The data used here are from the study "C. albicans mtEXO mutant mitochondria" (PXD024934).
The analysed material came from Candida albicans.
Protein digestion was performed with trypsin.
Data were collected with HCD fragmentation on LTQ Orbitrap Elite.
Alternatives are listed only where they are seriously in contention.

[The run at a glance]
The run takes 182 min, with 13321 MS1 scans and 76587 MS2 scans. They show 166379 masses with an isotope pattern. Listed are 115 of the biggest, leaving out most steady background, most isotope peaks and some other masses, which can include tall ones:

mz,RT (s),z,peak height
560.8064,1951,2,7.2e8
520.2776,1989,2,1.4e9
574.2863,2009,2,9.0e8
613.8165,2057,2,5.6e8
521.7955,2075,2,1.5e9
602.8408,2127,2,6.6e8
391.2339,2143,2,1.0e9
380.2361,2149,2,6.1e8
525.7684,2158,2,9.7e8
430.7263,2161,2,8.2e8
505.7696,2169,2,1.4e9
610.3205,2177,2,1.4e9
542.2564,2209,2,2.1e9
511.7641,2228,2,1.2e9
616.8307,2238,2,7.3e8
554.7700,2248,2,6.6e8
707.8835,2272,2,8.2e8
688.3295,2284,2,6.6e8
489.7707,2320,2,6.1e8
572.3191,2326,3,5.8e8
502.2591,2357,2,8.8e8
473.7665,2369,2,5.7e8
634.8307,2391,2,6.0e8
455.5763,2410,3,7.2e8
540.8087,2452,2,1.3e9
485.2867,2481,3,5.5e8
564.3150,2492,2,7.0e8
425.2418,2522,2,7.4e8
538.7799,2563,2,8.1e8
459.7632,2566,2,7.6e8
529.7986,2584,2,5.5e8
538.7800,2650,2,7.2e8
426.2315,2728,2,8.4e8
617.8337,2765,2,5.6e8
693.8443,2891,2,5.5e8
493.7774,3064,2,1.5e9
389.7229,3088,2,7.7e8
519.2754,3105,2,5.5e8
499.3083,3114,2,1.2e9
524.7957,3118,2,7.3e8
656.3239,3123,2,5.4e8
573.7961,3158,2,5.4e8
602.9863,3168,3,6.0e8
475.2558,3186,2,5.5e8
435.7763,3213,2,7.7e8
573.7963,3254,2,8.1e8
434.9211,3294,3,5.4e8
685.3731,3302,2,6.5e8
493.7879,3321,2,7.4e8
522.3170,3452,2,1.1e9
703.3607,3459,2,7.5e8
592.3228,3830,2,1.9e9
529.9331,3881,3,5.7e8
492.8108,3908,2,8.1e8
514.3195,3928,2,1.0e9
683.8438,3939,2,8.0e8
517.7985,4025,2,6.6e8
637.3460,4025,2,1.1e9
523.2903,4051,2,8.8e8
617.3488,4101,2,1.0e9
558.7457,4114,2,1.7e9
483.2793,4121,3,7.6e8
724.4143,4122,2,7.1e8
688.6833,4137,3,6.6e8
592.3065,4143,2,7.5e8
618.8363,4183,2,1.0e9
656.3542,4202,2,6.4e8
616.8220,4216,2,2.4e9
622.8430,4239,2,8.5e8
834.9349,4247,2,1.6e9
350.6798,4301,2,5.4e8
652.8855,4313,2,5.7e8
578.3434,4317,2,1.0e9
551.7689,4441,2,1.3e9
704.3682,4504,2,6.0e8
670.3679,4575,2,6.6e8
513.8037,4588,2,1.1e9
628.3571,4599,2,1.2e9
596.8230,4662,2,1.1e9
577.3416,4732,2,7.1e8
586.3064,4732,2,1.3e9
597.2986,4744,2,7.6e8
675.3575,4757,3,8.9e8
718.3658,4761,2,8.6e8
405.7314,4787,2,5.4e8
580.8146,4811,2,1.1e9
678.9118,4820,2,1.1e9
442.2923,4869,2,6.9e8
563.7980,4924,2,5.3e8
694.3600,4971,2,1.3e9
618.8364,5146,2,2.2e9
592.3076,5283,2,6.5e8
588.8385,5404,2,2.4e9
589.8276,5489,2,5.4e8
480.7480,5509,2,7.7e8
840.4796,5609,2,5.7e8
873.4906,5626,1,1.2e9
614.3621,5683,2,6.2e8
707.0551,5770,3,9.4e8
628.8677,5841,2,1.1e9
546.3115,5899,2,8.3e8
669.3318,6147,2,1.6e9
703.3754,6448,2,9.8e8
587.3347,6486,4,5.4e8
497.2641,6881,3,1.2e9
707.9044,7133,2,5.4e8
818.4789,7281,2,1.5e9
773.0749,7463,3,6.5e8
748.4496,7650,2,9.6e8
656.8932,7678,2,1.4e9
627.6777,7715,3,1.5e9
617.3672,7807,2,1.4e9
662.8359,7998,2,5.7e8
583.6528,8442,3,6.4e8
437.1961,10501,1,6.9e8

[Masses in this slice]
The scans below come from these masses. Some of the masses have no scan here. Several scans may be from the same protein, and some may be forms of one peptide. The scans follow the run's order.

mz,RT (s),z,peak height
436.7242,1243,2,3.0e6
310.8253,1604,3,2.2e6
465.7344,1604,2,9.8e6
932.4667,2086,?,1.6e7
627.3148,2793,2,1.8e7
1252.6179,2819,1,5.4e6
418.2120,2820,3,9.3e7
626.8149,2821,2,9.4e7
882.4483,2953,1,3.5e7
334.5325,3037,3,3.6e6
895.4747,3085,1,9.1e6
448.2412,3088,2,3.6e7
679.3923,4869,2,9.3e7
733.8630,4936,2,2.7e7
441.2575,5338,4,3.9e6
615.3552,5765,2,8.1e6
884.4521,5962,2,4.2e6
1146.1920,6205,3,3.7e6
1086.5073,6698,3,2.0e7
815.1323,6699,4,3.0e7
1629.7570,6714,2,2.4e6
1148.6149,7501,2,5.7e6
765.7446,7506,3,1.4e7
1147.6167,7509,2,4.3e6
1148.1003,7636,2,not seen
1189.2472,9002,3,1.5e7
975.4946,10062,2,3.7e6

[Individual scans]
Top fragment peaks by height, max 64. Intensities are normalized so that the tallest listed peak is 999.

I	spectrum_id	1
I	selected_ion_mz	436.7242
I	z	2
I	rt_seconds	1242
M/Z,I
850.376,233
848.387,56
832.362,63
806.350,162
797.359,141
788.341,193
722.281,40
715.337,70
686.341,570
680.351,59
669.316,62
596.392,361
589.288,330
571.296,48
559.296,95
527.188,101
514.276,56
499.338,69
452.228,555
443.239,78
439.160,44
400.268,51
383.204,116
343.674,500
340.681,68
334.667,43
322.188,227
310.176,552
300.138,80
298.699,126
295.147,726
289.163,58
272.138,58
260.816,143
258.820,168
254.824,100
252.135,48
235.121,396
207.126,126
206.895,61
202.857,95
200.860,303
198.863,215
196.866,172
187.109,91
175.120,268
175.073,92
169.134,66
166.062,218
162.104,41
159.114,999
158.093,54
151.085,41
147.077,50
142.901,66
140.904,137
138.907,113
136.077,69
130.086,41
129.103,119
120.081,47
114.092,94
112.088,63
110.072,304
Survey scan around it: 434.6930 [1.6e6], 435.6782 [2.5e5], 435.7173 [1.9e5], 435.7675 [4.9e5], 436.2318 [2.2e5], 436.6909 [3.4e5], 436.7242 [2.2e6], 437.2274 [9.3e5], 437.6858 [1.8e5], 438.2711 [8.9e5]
Peak identities:
159.114 a2
295.147 y4++
686.341 y5
452.228 y3
343.674 y5++
235.121 PH internal
589.288 y4
110.072 imm. H
175.120 y1
207.126 PH-CO internal
187.109 b2
136.077 imm. Y
112.088 imm. R-NH3
669.316 y5-NH3
289.163 y2
272.138 y2-NH3
158.093 y1-NH3
Suggested sequence: SVPHYNR (almost certain)
Source protein: Large ribosomal subunit protein uL23 (RPL25, A0A1D8PPS1)

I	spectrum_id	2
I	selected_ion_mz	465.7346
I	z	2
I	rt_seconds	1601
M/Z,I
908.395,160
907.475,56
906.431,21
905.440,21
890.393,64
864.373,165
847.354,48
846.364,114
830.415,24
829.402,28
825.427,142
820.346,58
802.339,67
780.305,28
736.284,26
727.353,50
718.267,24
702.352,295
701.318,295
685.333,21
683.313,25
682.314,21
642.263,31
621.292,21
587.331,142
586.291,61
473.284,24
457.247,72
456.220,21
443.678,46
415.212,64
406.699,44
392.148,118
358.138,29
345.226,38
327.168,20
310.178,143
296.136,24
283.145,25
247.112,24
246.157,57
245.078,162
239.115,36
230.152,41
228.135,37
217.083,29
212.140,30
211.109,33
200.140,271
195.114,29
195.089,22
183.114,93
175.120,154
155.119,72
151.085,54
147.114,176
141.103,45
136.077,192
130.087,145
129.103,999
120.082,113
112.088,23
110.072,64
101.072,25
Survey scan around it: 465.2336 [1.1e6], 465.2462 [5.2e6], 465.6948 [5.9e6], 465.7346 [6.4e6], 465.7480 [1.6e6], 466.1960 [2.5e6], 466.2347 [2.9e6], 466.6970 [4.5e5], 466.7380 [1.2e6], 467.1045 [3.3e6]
Peak identities:
129.103 y1-H2O
701.318 y5
136.077 imm. Y
147.114 y1
130.087 y1-NH3
310.178 y2
392.148 DEF internal
120.082 imm. F
457.247 y3
415.212 y6++
586.291 y4
406.699 y6-NH3++
230.152 b2
212.140 b2-H2O
683.313 y5-H2O
621.292 b5
327.168 b3-H2O
Suggested sequence: TKDEFYK (almost certain)
Source protein: Uncharacterized protein (CAALFM_C105190CA, A0A1D8PDI1)

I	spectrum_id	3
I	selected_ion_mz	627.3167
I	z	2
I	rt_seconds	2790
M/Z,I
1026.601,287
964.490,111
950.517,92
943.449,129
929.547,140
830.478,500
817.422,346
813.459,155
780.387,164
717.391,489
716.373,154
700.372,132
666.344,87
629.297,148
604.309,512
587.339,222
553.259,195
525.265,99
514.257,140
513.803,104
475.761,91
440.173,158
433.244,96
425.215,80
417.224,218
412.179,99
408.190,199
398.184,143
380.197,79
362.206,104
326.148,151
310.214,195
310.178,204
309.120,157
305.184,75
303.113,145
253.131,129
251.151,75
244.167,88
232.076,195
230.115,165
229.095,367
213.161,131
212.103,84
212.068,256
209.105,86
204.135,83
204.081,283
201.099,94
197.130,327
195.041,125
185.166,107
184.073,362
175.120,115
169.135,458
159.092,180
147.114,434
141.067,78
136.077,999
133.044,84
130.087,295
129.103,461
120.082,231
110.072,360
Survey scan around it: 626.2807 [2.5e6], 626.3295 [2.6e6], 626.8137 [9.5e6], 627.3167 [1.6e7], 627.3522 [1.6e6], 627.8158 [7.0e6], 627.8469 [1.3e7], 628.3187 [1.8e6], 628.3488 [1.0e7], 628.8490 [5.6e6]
Peak identities:
136.077 imm. Y
129.103 y1-H2O
147.114 y1
110.072 imm. H
130.087 y1-NH3
204.081 a2
310.178 y2
553.259 b5
232.076 b2
780.387 b7
440.173 b4
813.459 y6
303.113 b3
700.372 y5
943.449 b8
525.265 a5
412.179 a4
950.517 y7
475.761 y7++
666.344 b6
133.044 a1
Suggested sequence: C[+57.0215]AAHLINYYK picked at isotope +1 (almost certain)
Source protein: Uncharacterized protein (CAALFM_C105190CA, A0A1D8PDI1)

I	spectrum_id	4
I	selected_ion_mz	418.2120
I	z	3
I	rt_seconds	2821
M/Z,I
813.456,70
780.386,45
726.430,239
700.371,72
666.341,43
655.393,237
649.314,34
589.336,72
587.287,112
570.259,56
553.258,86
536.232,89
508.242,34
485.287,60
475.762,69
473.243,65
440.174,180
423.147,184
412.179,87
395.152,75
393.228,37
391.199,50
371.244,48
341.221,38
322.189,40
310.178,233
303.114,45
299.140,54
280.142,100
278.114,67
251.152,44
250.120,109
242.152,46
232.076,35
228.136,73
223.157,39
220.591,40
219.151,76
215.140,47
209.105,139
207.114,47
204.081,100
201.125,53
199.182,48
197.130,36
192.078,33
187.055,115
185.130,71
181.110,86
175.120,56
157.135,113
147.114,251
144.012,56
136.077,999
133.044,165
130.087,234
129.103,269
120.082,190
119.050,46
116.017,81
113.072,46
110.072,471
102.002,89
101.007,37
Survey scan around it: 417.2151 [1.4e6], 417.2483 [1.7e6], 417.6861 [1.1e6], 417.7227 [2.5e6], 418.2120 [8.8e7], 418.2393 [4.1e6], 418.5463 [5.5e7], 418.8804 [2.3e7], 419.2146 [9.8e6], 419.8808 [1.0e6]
Peak identities:
136.077 imm. Y
110.072 imm. H
129.103 y1-H2O
147.114 y1
130.087 y1-NH3
310.178 y2
440.174 b4
133.044 a1
209.105 AH internal
587.287 y4
250.120 NY-CO internal
204.081 a2
280.142 AAH internal
412.179 a4
181.110 AH-CO internal
553.258 b5
228.136 IN internal
700.371 y5
813.456 y6
475.762 y7++
278.114 NY internal
473.243 y3
570.259 y4-NH3
391.199 INY internal
303.114 b3
780.386 b7
251.152 HL internal
666.341 b6
322.189 AHL internal
220.591 b4++
223.157 HL-CO internal
341.221 LIN internal
393.228 AAHL internal
232.076 b2
Suggested sequence: C[+57.0215]AAHLINYYK (almost certain)
Source protein: Uncharacterized protein (CAALFM_C105190CA, A0A1D8PDI1)

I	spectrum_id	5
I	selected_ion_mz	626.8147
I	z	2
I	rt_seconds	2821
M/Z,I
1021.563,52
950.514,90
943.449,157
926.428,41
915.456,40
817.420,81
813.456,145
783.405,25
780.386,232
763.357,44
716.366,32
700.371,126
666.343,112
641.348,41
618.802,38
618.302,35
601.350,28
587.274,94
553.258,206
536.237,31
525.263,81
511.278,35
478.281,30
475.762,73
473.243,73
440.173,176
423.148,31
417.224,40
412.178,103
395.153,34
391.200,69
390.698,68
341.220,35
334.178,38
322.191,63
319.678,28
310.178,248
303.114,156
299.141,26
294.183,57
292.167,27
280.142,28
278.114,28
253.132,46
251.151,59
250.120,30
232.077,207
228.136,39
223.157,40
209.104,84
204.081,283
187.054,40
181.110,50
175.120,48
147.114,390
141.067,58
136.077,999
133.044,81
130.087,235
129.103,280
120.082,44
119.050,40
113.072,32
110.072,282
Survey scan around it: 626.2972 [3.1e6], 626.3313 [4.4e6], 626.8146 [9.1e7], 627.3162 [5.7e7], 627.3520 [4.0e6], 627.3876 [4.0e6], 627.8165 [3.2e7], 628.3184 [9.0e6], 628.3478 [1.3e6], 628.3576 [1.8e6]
Same neutral mass as scan 4, in a different charge state and at about the same time. The peaks in common include that scan's b6, b7, y1, y2, y3, y5, y6 and y7++.
Peak identities:
136.077 imm. Y
147.114 y1
204.081 a2
110.072 imm. H
129.103 y1-H2O
310.178 y2
130.087 y1-NH3
780.386 b7
232.077 b2
553.258 b5
440.173 b4
943.449 b8
303.114 b3
813.456 y6
700.371 y5
666.343 b6
412.178 a4
950.514 y7
209.104 AH internal
133.044 a1
525.263 a5
475.762 y7++
473.243 y3
391.200 INY internal
390.698 b7++
322.191 AHL internal
251.151 HL internal
181.110 AH-CO internal
763.357 b7-NH3
926.428 b8-NH3
915.456 a8
223.157 HL-CO internal
228.136 IN internal
618.802 parent-NH3++ isotope
341.220 LIN internal
618.302 parent-NH3++
511.278 y8++
478.281 HLIN internal
250.120 NY-CO internal
280.142 AAH internal
278.114 NY internal
292.167 y2-H2O
Suggested sequence: C[+57.0215]AAHLINYYK (almost certain)
Source protein: Uncharacterized protein (CAALFM_C105190CA, A0A1D8PDI1)

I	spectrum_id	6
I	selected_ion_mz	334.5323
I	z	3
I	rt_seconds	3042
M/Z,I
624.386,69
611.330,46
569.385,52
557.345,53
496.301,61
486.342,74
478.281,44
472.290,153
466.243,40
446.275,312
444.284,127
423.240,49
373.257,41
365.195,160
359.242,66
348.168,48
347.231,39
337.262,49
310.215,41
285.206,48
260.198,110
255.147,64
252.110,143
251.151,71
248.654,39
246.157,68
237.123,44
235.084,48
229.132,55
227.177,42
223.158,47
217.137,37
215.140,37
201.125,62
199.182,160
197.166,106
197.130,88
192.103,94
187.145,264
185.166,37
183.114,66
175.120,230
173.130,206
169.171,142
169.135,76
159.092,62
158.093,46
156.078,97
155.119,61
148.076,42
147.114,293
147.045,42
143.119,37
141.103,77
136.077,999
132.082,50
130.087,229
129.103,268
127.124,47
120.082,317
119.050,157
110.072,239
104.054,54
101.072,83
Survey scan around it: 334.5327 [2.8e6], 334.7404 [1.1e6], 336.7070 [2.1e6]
Peak identities:
136.077 imm. Y
147.114 y1
129.103 y1-H2O
187.145 y3++
110.072 imm. H
130.087 y1-NH3
365.195 LNH internal
260.198 y2
624.386 y5
237.123 a2
478.281 LNHI internal
466.243 TLNH internal
Suggested sequence: YTLNHIIK (almost certain)
Source protein: Pescadillo homolog (NOP7, Q59X38)

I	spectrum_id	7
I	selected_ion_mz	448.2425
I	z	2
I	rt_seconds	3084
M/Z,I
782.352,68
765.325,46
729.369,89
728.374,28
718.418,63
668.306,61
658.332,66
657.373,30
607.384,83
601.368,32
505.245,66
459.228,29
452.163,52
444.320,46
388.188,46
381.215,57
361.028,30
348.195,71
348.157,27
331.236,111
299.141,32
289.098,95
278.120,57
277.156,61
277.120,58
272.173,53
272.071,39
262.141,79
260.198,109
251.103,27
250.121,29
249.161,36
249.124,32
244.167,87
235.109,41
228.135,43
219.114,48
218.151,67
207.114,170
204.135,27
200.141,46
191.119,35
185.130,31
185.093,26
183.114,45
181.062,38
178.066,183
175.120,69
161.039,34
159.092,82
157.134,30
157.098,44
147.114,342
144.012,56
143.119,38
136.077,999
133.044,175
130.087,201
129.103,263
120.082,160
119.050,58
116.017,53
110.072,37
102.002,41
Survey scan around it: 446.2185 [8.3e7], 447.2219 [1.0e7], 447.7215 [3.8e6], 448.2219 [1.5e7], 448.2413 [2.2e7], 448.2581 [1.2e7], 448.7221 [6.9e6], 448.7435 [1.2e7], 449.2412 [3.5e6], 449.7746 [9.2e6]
Peak identities:
136.077 imm. Y
147.114 y1
129.103 y1-H2O
130.087 y1-NH3
133.044 a1
331.236 y3
260.198 y2
289.098 b2
607.384 y5
348.195 YLA internal
718.418 y6-NH3
277.156 YL internal
452.163 b3
444.320 y4
272.071 b2-NH3
249.161 YL-CO internal
185.130 LA internal
157.134 LA-CO internal
Suggested sequence: C[+57.0215]QYLALK (almost certain)
Source protein: Uncharacterized protein (CAALFM_C105190CA, A0A1D8PDI1)

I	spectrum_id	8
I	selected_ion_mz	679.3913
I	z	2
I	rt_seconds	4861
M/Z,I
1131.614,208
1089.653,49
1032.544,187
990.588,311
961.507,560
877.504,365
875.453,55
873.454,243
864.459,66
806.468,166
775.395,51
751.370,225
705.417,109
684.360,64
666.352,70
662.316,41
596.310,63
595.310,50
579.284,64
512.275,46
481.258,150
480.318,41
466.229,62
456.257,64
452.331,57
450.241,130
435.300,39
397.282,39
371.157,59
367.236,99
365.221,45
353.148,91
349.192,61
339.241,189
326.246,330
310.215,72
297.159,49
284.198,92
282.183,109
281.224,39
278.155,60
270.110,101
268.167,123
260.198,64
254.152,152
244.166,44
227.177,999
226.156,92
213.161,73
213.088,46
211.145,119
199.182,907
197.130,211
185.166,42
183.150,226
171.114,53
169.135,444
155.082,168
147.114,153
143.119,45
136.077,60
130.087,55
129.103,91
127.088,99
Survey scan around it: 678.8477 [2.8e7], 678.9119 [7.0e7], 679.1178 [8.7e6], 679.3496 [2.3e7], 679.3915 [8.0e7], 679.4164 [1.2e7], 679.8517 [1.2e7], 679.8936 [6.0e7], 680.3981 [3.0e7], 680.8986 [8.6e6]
Peak identities:
227.177 b2
199.182 a2
961.507 y9
326.246 b3
183.150 PI-CO internal
751.370 y7
1131.614 y11
1032.544 y10
147.114 y1
481.258 y9++
450.241 y4
211.145 PI internal
282.183 API internal
284.198 IVA internal
129.103 y1-H2O
213.161 IV internal
864.459 y8
579.284 y5
349.192 y3
278.155 y2
130.087 y1-NH3
512.275 PIATE internal
185.166 IV-CO internal
662.316 y6-H2O
397.282 b4
Suggested sequence: IIVAPIATETAMK (highly likely)
Source protein: Large ribosomal subunit protein uL23 (RPL25, A0A1D8PPS1)
Probably mixed in: LGPVLATGSTTVLK [z=2] - b2 171.114, y2 260.198, b3 268.167, b4 367.236, b5 480.318, y7 705.417, y8 806.468, y9 877.504, y10 990.588, y11 1089.653

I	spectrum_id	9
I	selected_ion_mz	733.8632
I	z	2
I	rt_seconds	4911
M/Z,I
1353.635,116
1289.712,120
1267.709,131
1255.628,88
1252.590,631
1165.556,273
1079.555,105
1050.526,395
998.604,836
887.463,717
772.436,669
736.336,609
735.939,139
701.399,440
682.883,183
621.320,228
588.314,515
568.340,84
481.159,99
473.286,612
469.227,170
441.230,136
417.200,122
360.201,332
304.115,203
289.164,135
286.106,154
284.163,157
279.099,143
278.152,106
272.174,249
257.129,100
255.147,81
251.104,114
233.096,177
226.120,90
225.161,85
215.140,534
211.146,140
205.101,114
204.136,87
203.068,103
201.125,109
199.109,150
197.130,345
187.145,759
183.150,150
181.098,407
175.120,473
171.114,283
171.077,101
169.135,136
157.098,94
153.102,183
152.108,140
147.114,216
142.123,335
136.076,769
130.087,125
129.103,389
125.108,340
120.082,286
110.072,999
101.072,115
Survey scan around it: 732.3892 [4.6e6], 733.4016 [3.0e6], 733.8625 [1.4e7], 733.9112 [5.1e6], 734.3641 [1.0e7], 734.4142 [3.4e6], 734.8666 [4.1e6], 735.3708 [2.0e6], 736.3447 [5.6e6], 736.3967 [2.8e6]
Peak identities:
136.076 imm. Y
187.145 a2
887.463 y8
772.436 y7
1252.590 y11
473.286 y4
215.140 b2
588.314 y5
175.120 y1
701.399 y6
1050.526 y9
197.130 b2-H2O
360.201 y3
1165.556 y10
304.115 TSD internal
284.163 b3-H2O
286.106 TSD-H2O internal
279.099 DY internal
289.164 y2
417.200 b4
1353.635 y12
251.104 DY-CO internal
203.068 SD internal
481.159 SDYD internal
Suggested sequence: LTSDYDALDIANR (almost certain)
Source protein: Large ribosomal subunit protein uL23 (RPL25, A0A1D8PPS1)

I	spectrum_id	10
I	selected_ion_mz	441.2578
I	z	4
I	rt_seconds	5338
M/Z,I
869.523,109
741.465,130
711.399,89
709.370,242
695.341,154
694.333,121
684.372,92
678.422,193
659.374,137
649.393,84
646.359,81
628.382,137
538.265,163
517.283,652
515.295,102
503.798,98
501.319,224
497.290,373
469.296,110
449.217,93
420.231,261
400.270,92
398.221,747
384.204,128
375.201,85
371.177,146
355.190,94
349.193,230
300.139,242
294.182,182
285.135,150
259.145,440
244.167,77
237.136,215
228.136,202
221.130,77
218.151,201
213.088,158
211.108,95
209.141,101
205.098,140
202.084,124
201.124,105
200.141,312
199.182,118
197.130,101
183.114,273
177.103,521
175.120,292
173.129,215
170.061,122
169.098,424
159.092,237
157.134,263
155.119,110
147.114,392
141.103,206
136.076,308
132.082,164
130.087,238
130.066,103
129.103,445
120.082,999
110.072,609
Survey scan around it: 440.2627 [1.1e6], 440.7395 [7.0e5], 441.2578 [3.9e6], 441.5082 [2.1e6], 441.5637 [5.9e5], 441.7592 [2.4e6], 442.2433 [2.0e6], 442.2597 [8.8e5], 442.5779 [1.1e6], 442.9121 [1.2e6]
Peak identities:
110.072 imm. H
129.103 y1-H2O
147.114 y1
497.290 y4-H2O
200.141 a2
130.087 y1-NH3
228.136 b2
628.382 y5
659.374 y11-NH3++
741.465 y6
869.523 y7
515.295 y4
503.798 y8++
211.108 b2-NH3
400.270 y3
711.399 y12++
244.167 y2
Suggested sequence: LNLSNITHQIIDRPK (almost certain)
Source protein: Pescadillo homolog (NOP7, Q59X38)
Probably mixed in: LFHVPDVPAMAK [z=3] - y2 218.151, y3 349.193, b3 398.221, y4 420.231, y5 517.283, b6 709.370

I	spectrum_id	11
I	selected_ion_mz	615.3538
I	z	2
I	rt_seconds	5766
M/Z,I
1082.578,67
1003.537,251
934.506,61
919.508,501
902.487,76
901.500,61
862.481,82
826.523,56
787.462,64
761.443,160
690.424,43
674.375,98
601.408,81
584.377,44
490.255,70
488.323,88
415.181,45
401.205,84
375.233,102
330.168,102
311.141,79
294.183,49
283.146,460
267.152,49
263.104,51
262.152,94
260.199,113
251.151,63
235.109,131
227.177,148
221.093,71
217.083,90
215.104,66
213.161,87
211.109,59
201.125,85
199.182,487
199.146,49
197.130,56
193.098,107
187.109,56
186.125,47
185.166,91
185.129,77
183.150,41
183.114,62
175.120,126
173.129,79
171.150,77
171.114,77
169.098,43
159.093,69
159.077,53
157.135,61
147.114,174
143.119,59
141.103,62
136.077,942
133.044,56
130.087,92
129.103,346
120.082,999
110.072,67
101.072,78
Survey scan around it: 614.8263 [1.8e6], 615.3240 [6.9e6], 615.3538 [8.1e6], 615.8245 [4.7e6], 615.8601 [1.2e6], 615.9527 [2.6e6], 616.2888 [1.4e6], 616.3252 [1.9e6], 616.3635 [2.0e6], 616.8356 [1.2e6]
Peak identities:
199.182 a2
129.103 y1-H2O
1003.537 y9
147.114 y1
227.177 b2
260.199 y2
674.375 y6
130.087 y1-NH3
490.255 y4
787.462 y7
Suggested sequence: IISEIAIDDLK (almost certain)
Source protein: Pescadillo homolog (NOP7, Q59X38)
Probably mixed in: FYGTC[+57.0215]LLISR [z=2] - y1 175.120, y2 262.152, b2 311.141, y4 488.323, y5 601.408, y6 761.443, y8 919.508, y9 1082.578

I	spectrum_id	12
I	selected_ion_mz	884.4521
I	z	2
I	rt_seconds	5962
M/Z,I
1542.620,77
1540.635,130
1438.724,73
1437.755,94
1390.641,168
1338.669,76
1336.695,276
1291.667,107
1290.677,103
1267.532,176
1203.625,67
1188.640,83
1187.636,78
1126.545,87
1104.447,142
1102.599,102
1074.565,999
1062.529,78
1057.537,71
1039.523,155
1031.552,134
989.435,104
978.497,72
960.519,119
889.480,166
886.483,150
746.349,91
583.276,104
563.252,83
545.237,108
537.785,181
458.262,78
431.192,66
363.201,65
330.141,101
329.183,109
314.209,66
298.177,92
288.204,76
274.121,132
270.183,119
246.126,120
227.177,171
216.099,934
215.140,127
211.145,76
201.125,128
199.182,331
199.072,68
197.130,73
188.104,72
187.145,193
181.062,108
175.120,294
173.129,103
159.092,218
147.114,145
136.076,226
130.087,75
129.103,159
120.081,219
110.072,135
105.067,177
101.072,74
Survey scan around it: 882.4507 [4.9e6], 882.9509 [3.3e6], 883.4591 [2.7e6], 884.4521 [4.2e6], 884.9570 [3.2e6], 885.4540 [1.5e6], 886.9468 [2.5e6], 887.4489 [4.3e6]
Peak identities:
216.099 b2
1336.695 y12
136.076 imm. Y
129.103 y1-H2O
1039.523 y9
147.114 y1
330.141 b3
1437.755 y13
298.177 PLS internal
1126.545 y10
1338.669 b13-H2O
130.087 y1-NH3
101.072 imm. Q
188.104 a2
199.072 b2-NH3
431.192 b4
Suggested sequence: SQNTPLSPSELMATYK picked at isotope +1 (more likely than not)
Source protein: Bifunctional AP-4-A phosphorylase/ADP sulfurylase (APA2, A0A1D8PQ57), if the peptide is right

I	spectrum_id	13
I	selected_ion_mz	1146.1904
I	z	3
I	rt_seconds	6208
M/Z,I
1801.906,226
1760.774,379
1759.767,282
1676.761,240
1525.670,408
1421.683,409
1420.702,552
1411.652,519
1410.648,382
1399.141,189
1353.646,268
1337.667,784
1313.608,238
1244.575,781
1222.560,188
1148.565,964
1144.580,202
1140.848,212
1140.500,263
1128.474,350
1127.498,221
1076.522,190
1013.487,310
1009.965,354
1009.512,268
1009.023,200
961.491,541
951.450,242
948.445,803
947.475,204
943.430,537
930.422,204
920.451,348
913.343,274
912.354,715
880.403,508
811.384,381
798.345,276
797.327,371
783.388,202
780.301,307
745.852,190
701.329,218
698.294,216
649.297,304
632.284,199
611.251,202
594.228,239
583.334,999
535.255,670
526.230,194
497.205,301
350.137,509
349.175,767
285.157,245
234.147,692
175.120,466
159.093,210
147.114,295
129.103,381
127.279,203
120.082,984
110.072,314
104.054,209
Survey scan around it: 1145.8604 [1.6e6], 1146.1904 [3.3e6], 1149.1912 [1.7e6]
Peak identities:
120.082 imm. F
349.175 y3
234.147 y2
129.103 b2++
147.114 y1
Suggested sequence: KKSKPNPQAFPSLELSDNEGNNDDDDDDDSK picked at isotope +2 (about even)
Source protein: ATP-dependent RNA helicase DBP10 (DBP10, Q5ANB2), if the peptide is right

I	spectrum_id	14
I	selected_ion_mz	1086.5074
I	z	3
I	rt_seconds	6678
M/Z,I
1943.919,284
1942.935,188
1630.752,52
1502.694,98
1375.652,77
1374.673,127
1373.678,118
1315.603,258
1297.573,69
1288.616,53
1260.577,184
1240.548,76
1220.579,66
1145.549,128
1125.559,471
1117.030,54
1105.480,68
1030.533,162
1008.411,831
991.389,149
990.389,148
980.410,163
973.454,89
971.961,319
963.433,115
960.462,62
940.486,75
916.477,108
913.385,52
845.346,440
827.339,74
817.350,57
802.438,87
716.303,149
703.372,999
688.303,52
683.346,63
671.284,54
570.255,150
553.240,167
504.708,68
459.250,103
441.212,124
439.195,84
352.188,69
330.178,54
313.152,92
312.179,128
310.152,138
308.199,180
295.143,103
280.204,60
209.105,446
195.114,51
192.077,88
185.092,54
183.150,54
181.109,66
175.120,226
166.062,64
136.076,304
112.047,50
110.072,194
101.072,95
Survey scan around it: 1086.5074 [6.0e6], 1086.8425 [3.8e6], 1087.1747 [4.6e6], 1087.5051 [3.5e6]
Peak identities:
703.372 y5
1008.411 b8
1125.559 y19++
209.105 b2
845.346 b7
971.961 y16++
136.076 imm. Y
1315.603 b11
175.120 y1
110.072 imm. H
1942.935 y16
1260.577 y10
308.199 PPI internal
553.240 b5
980.410 a8
1030.533 y8
570.255 PSQQE internal
716.303 b6
991.389 b8-NH3
990.389 b8-H2O
310.152 b3
1145.549 y9
312.179 y2
1374.673 y11 isotope
441.212 PSQQ internal
1373.678 y11
916.477 y7
295.143 FF internal
459.250 y3
1502.694 y12
101.072 imm. Q
313.152 PSQ internal
802.438 y6
439.195 b4
827.339 b7-H2O
352.188 y5++
504.708 b8++
181.109 a2
817.350 a7
185.092 PS internal
1117.030 y19-NH3++
1630.752 y13
195.114 PP internal
Suggested sequence: AHTENYEYPPIPSQQELDDNNVPFFHR (almost certain)
Source protein: Uncharacterized protein (CAALFM_C105190CA, A0A1D8PDI1)

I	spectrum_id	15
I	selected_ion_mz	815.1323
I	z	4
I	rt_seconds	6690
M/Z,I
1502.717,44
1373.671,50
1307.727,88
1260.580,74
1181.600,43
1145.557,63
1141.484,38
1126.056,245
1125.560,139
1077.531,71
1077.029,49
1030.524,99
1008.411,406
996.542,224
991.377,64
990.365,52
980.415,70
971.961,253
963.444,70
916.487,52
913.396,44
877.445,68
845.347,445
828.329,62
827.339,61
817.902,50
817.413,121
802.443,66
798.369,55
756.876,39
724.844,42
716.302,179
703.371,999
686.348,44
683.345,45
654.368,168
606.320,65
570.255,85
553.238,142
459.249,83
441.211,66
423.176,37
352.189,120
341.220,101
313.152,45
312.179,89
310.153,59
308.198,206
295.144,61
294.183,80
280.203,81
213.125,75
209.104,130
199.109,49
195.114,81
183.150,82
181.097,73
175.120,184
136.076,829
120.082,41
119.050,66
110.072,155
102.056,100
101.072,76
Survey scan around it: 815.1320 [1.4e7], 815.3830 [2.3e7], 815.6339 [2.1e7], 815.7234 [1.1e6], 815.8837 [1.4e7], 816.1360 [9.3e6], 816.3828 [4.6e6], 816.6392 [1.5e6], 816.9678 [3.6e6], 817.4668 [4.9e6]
Same neutral mass as scan 14, in a different charge state and at about the same time. The peaks in common include scan 14's y7, y8, y9, y10, y11, y12, y16++ and y19++.
Peak identities:
703.371 y5
136.076 imm. Y
845.347 b7
1008.411 b8
971.961 y16++
1126.056 y19++ isotope
308.198 PPI internal
175.120 y1
716.302 b6
110.072 imm. H
553.238 b5
1125.560 y19++
209.104 b2
352.189 y5++
102.056 imm. E
1030.524 y8
312.179 y2
570.255 PSQQE internal
459.249 y3
195.114 PP internal
101.072 imm. Q
1260.580 y10
1077.531 y18++ isotope
963.444 y16-NH3++
980.415 a8
441.211 PSQQ internal
802.443 y6
606.320 y4
991.377 b8-NH3
1145.557 y9
828.329 b7-NH3
827.339 b7-H2O
295.144 FF internal
310.153 b3
916.487 y7
1373.671 y11
1077.029 y18++
683.345 PSQQEL internal
313.152 PSQ internal
686.348 y5-NH3
1502.717 y12
120.082 imm. F
423.176 b7++
Suggested sequence: AHTENYEYPPIPSQQELDDNNVPFFHR (almost certain)
Source protein: Uncharacterized protein (CAALFM_C105190CA, A0A1D8PDI1)

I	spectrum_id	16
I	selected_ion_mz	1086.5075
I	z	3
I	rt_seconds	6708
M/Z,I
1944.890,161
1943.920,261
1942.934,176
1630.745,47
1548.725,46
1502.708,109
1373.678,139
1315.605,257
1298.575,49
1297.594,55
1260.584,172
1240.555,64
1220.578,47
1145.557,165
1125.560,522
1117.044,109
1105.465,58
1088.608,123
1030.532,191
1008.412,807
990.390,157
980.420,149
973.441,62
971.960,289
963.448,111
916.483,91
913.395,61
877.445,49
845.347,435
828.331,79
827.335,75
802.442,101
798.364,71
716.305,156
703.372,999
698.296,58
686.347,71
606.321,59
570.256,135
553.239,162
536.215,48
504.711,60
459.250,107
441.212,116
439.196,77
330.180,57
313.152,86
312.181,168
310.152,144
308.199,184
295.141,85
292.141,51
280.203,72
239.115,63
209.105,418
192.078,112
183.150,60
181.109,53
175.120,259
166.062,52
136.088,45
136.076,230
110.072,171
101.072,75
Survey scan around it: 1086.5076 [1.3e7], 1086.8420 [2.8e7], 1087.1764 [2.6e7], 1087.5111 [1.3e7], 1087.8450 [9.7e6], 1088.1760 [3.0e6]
The same precursor as scan 14. Recurring here: that scan's y8, y9, y10, y11, y12, y16, y16++ and y19++.
Peak identities:
703.372 y5
1008.412 b8
1125.560 y19++
845.347 b7
209.105 b2
971.960 y16++
175.120 y1
1315.605 b11
136.076 imm. Y
1030.532 y8
308.199 PPI internal
1942.934 y16
1260.584 y10
110.072 imm. H
312.181 y2
1145.557 y9
553.239 b5
716.305 b6
980.420 a8
310.152 b3
1373.678 y11
570.256 PSQQE internal
441.212 PSQQ internal
963.448 y16-NH3++
1502.708 y12
1117.044 y19-NH3++
459.250 y3
802.442 y6
916.483 y7
313.152 PSQ internal
295.141 PSQ-H2O internal
828.331 b7-H2O isotope
439.196 b4
101.072 imm. Q
827.335 b7-H2O
686.347 y5-NH3
239.115 HT internal
504.711 b8++
606.321 y4
698.296 b6-H2O
1105.465 b9
1297.594 b11-H2O
181.109 a2
292.141 b3-H2O
1298.575 b11-NH3
536.215 b5-NH3
Suggested sequence: AHTENYEYPPIPSQQELDDNNVPFFHR (almost certain)
Source protein: Uncharacterized protein (CAALFM_C105190CA, A0A1D8PDI1)

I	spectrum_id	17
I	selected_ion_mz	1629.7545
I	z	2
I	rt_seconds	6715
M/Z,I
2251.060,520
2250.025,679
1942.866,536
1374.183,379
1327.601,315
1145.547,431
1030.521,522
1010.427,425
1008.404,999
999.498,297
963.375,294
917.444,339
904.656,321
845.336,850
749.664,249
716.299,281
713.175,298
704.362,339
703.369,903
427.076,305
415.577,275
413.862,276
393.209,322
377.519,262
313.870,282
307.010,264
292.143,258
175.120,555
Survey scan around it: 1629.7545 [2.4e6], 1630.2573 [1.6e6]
Peak identities:
1008.404 b8
703.369 y5
845.336 b7
175.120 y1
1030.521 y8
2251.060 y19
1145.547 y9
716.299 b6
292.143 b3-H2O
Suggested sequence: AHTENYEYPPIPSQ[+0.9840]QELDDNNVPFFHR (less likely) or AHTENYEYPPIPSQQ[+0.9840]ELDDNNVPFFHR (less likely) or AHTENYEYPPIPSQQELDDNNVPFFHR picked at isotope +1 (less likely)
Source protein: Uncharacterized protein (CAALFM_C105190CA, A0A1D8PDI1)

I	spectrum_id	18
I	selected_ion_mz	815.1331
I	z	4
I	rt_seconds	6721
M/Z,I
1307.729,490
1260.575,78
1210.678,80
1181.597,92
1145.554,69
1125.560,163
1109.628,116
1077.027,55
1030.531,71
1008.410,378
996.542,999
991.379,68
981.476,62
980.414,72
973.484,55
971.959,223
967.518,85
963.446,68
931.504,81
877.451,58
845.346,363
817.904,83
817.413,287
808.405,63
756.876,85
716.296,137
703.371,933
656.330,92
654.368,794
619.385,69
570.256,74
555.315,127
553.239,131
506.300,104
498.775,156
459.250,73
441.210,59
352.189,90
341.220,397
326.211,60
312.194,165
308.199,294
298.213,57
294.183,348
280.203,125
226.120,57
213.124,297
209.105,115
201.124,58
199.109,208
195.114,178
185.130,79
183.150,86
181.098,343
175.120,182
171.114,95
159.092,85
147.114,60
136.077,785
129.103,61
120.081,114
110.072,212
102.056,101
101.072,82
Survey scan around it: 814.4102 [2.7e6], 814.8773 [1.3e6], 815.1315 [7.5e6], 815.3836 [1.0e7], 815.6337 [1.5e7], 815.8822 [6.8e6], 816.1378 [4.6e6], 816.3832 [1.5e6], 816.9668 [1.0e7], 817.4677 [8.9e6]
The same neutral mass as scan 16, in a different charge state and at about the same time. Shared peaks include that scan's y1, y3, y5, y8, y9, y10, y16++ and y19++.
Peak identities:
703.371 y5
136.077 imm. Y
1008.410 b8
845.346 b7
308.199 PPI internal
971.959 y16++
110.072 imm. H
175.120 y1
1125.560 y19++
716.296 b6
553.239 b5
209.105 b2
120.081 imm. F
102.056 imm. E
352.189 y5++
101.072 imm. Q
1260.575 y10
570.256 PSQQE internal
459.250 y3
980.414 a8
1030.531 y8
1145.554 y9
963.446 y16-NH3++
991.379 b8-NH3
441.210 PSQQ internal
1077.027 y18++
Suggested sequence: AHTENYEYPPIPSQQELDDNNVPFFHR (almost certain)
Source protein: Uncharacterized protein (CAALFM_C105190CA, A0A1D8PDI1)

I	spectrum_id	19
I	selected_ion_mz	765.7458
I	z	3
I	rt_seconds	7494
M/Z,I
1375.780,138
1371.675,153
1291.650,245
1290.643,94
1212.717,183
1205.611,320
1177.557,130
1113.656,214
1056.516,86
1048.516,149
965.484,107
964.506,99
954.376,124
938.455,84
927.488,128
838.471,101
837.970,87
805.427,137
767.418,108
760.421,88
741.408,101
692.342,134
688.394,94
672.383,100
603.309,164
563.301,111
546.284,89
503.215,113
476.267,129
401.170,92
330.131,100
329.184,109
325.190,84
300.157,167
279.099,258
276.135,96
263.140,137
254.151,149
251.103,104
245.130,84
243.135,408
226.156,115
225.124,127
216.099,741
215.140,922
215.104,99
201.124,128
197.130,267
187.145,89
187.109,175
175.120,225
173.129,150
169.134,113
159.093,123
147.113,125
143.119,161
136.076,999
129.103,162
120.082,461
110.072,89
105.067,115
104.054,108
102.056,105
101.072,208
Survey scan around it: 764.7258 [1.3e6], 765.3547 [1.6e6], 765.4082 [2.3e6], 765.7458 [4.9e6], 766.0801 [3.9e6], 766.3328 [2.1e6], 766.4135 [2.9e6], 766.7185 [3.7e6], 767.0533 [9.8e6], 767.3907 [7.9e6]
Peak identities:
136.076 imm. Y
215.140 a2
243.135 b2
1113.656 y10
1212.717 y11
300.157 DAL internal
129.103 y1-H2O
1375.780 y12
225.124 b2-H2O
147.113 y1
503.215 b4-H2O
329.184 NTL internal
102.056 a1
838.471 y15++ isotope
330.131 DVD internal
672.383 y6
688.394 y12++
401.170 DVDA internal
837.970 y15++
Suggested sequence: ELYDVDALYVNTLIRPNGTK picked at isotope +1 (highly likely)
Source protein: Large ribosomal subunit protein uL23 (RPL25, A0A1D8PPS1)

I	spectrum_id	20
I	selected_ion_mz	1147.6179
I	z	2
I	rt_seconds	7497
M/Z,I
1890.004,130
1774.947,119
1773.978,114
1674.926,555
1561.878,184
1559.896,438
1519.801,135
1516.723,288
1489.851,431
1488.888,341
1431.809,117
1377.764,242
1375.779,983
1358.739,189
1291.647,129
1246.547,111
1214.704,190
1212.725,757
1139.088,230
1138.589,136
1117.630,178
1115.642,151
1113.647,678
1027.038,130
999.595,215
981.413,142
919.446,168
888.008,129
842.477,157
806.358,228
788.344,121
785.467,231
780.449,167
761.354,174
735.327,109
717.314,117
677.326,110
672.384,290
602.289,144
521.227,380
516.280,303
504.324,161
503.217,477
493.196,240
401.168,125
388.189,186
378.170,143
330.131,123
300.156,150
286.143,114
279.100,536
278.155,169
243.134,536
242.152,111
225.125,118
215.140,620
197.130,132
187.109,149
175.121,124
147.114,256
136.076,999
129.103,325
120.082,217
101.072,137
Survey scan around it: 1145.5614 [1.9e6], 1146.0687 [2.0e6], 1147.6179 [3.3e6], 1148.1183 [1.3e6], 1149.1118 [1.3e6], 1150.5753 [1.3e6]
Peak identities:
136.076 imm. Y
1375.779 y12
1212.725 y11
1113.647 y10
215.140 a2
1674.926 y15
279.100 YD internal
243.134 b2
503.217 b4-H2O
1559.896 y14
521.227 b4
129.103 y1-H2O
516.280 y5
672.384 y6
147.114 y1
493.196 YDVD internal
785.467 y7
1139.088 parent-NH3++
806.358 b7
999.595 y9
1358.739 y12-NH3
388.189 b3-H2O
919.446 b8
780.449 y14++
300.156 DAL internal
602.289 b5-H2O
378.170 YDV internal
401.168 DVDA internal
330.131 DVD internal
788.344 b7-H2O
225.125 b2-H2O
717.314 b6-H2O
1773.978 y16
286.143 VDA internal
735.327 b6
Suggested sequence: ELYDVDALYVNTLIRPNGTK (highly likely)
Source protein: Large ribosomal subunit protein uL23 (RPL25, A0A1D8PPS1)

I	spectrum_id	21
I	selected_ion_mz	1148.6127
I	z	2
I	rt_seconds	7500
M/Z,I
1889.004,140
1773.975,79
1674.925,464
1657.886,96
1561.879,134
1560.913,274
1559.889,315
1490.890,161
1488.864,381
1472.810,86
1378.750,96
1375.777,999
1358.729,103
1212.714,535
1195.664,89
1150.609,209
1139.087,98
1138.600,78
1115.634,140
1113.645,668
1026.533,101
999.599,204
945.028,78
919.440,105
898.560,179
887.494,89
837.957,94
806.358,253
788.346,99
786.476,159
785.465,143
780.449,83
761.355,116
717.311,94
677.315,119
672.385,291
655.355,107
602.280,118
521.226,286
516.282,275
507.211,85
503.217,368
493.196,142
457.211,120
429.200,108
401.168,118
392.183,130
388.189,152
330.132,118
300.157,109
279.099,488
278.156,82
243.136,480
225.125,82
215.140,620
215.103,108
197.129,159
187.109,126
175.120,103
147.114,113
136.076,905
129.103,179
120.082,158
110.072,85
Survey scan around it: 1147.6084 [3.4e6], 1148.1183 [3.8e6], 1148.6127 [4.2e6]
Peak identities:
1375.777 y12
136.076 imm. Y
1113.645 y10
215.140 a2
1212.714 y11
279.099 YD internal
243.136 b2
1674.925 y15
1488.864 y13
503.217 b4-H2O
1559.889 y14
672.385 y6
521.226 b4
516.282 y5
806.358 b7
999.599 y9
129.103 y1-H2O
898.560 y8
388.189 b3-H2O
785.465 y7
493.196 YDVD internal
1889.004 y17
392.183 LYD internal
187.109 DV-CO internal
330.132 DVD internal
401.168 DVDA internal
602.280 b5-H2O
147.114 y1
300.157 DAL internal
215.103 DV internal
655.355 y6-NH3
919.440 b8
1358.729 y12-NH3
1026.533 y18++
788.346 b7-H2O
1139.087 parent-NH3++
1657.886 y15-NH3
717.311 b6-H2O
837.957 y15++
887.494 y16++
1195.664 y11-NH3
780.449 y14++
225.125 b2-H2O
1773.975 y16
1138.600 parent-H2O++
945.028 y17++
Suggested sequence: ELYDVDALYVNTLIRPNGTK picked at isotope +2 (almost certain)
Source protein: Large ribosomal subunit protein uL23 (RPL25, A0A1D8PPS1)

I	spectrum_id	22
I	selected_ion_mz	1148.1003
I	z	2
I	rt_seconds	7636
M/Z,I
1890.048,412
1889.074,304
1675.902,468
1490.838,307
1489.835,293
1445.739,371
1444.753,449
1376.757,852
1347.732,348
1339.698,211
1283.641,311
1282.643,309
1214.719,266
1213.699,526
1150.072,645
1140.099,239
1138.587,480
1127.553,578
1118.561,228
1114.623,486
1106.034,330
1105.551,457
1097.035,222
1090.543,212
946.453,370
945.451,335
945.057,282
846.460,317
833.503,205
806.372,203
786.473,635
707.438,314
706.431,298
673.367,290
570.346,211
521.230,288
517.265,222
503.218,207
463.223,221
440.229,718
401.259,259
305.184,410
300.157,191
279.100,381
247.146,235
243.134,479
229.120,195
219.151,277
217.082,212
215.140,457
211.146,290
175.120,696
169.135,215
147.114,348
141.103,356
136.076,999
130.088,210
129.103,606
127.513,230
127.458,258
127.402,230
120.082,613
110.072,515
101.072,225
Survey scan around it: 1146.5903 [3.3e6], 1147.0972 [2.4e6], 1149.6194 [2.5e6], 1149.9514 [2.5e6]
Compared with scan 20, the neutral mass is about 0.96 Da heavier. Shared peaks include scan 20's b2, b4, b7 and y1. Shifted by that mass: scan 20's y10 to 1114.623, y11 to 1213.699, y12 to 1376.757, y15 to 1675.902.
Peak identities:
136.076 imm. Y
1376.757 y12
129.103 y1-H2O
1213.699 y11
1114.623 y10
243.134 b2
1675.902 y15
215.140 a2
305.184 y3
147.114 y1
1490.838 y13 isotope
1489.835 y13
673.367 y6
521.230 b4
517.265 y5
463.223 DALY internal
130.088 y1-NH3
503.218 b4-H2O
806.372 b7
300.157 DAL internal
Suggested sequence: ELYDVDALYVNTLIRPN[+0.9840]GTK (almost certain)
Source protein: Large ribosomal subunit protein uL23 (RPL25, A0A1D8PPS1)

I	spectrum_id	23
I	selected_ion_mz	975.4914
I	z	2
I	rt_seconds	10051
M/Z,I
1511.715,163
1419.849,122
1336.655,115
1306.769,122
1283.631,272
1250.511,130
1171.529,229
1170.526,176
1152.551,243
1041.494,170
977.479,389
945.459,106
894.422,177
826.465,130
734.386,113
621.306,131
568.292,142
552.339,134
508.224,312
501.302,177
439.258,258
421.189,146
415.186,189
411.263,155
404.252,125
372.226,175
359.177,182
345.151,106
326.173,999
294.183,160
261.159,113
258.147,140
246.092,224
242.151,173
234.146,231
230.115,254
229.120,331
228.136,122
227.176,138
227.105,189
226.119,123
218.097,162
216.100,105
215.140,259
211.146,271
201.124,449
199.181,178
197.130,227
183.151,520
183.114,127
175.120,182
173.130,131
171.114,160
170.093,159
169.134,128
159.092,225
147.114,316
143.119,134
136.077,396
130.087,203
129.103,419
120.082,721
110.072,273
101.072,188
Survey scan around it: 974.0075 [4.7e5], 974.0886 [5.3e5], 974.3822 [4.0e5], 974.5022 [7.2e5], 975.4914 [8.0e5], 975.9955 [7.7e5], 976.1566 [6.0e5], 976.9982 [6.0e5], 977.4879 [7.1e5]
Peak identities:
326.173 b3
120.082 imm. F
201.124 a2
129.103 y1-H2O
229.120 b2
147.114 y1
508.224 y5
1283.631 y11
439.258 b4
1171.529 y10 isotope
130.087 y1-NH3
894.422 y8
1170.526 y10
1041.494 y9
411.263 a4
421.189 y4
552.339 PLDIL internal
621.306 y6
261.159 y3
734.386 y7
Suggested sequence: EVPLDILEFC[+57.0215]ILSC[+57.0215]GGK (almost certain)
Source protein: Pescadillo homolog (NOP7, Q59X38)

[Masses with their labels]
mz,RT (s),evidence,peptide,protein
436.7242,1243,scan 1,SVPHYNR,RPL25
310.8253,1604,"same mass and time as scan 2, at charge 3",TKDEFYK,Uncharacterized protein (A0A1D8PDI1)
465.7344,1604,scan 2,TKDEFYK,Uncharacterized protein (A0A1D8PDI1)
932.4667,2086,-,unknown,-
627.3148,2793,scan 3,C[+57.0215]AAHLINYYK picked at isotope +1,Uncharacterized protein (A0A1D8PDI1)
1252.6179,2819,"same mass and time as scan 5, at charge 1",C[+57.0215]AAHLINYYK,Uncharacterized protein (A0A1D8PDI1)
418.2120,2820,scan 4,C[+57.0215]AAHLINYYK,Uncharacterized protein (A0A1D8PDI1)
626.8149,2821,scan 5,C[+57.0215]AAHLINYYK,Uncharacterized protein (A0A1D8PDI1)
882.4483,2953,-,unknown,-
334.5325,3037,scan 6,YTLNHIIK,NOP7
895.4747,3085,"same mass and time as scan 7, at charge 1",C[+57.0215]QYLALK,Uncharacterized protein (A0A1D8PDI1)
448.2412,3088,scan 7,C[+57.0215]QYLALK,Uncharacterized protein (A0A1D8PDI1)
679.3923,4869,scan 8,IIVAPIATETAMK,RPL25
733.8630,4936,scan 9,LTSDYDALDIANR,RPL25
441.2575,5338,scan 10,LNLSNITHQIIDRPK,NOP7
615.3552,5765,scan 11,IISEIAIDDLK,NOP7
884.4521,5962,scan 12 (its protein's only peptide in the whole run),SQNTPLSPSELMATYK picked at isotope +1 (uncertain),"APA2, if the peptide is right (rests on one peptide)"
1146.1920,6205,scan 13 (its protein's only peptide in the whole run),KKSKPNPQAFPSLELSDNEGNNDDDDDDDSK picked at isotope +2 (only a guess),"DBP10, if the peptide is right (rests on one peptide)"
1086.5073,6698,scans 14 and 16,AHTENYEYPPIPSQQELDDNNVPFFHR,Uncharacterized protein (A0A1D8PDI1)
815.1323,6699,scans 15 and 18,AHTENYEYPPIPSQQELDDNNVPFFHR,Uncharacterized protein (A0A1D8PDI1)
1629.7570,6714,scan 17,AHTENYEYPPIPSQ[+0.9840]QELDDNNVPFFHR (uncertain),Uncharacterized protein (A0A1D8PDI1)
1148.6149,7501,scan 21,ELYDVDALYVNTLIRPNGTK picked at isotope +2,RPL25
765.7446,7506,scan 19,ELYDVDALYVNTLIRPNGTK picked at isotope +1,RPL25
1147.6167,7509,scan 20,ELYDVDALYVNTLIRPNGTK,RPL25
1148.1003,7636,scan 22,ELYDVDALYVNTLIRPN[+0.9840]GTK,RPL25
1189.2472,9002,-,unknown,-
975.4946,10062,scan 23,EVPLDILEFC[+57.0215]ILSC[+57.0215]GGK,NOP7

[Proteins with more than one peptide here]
- Scans 1, 8, 9, 19, 20, 21 and 22: 4 peptides of Large ribosomal subunit protein uL23 (RPL25, A0A1D8PPS1). These scans cover residues 50-56, 62-74, 101-120 and 126-138 of its 142 residues.
- Scans 2, 3, 4, 5, 7, 14, 15, 16, 17 and 18: 4 peptides of Uncharacterized protein (CAALFM_C105190CA, A0A1D8PDI1). These scans cover residues 2-28, 31-40 and 52-65 of its 76 residues.
- Scans 6, 10, 11 and 23: 4 peptides of Pescadillo homolog (NOP7, Q59X38). These scans cover residues 113-120, 350-377 and 387-401 of its 587 residues.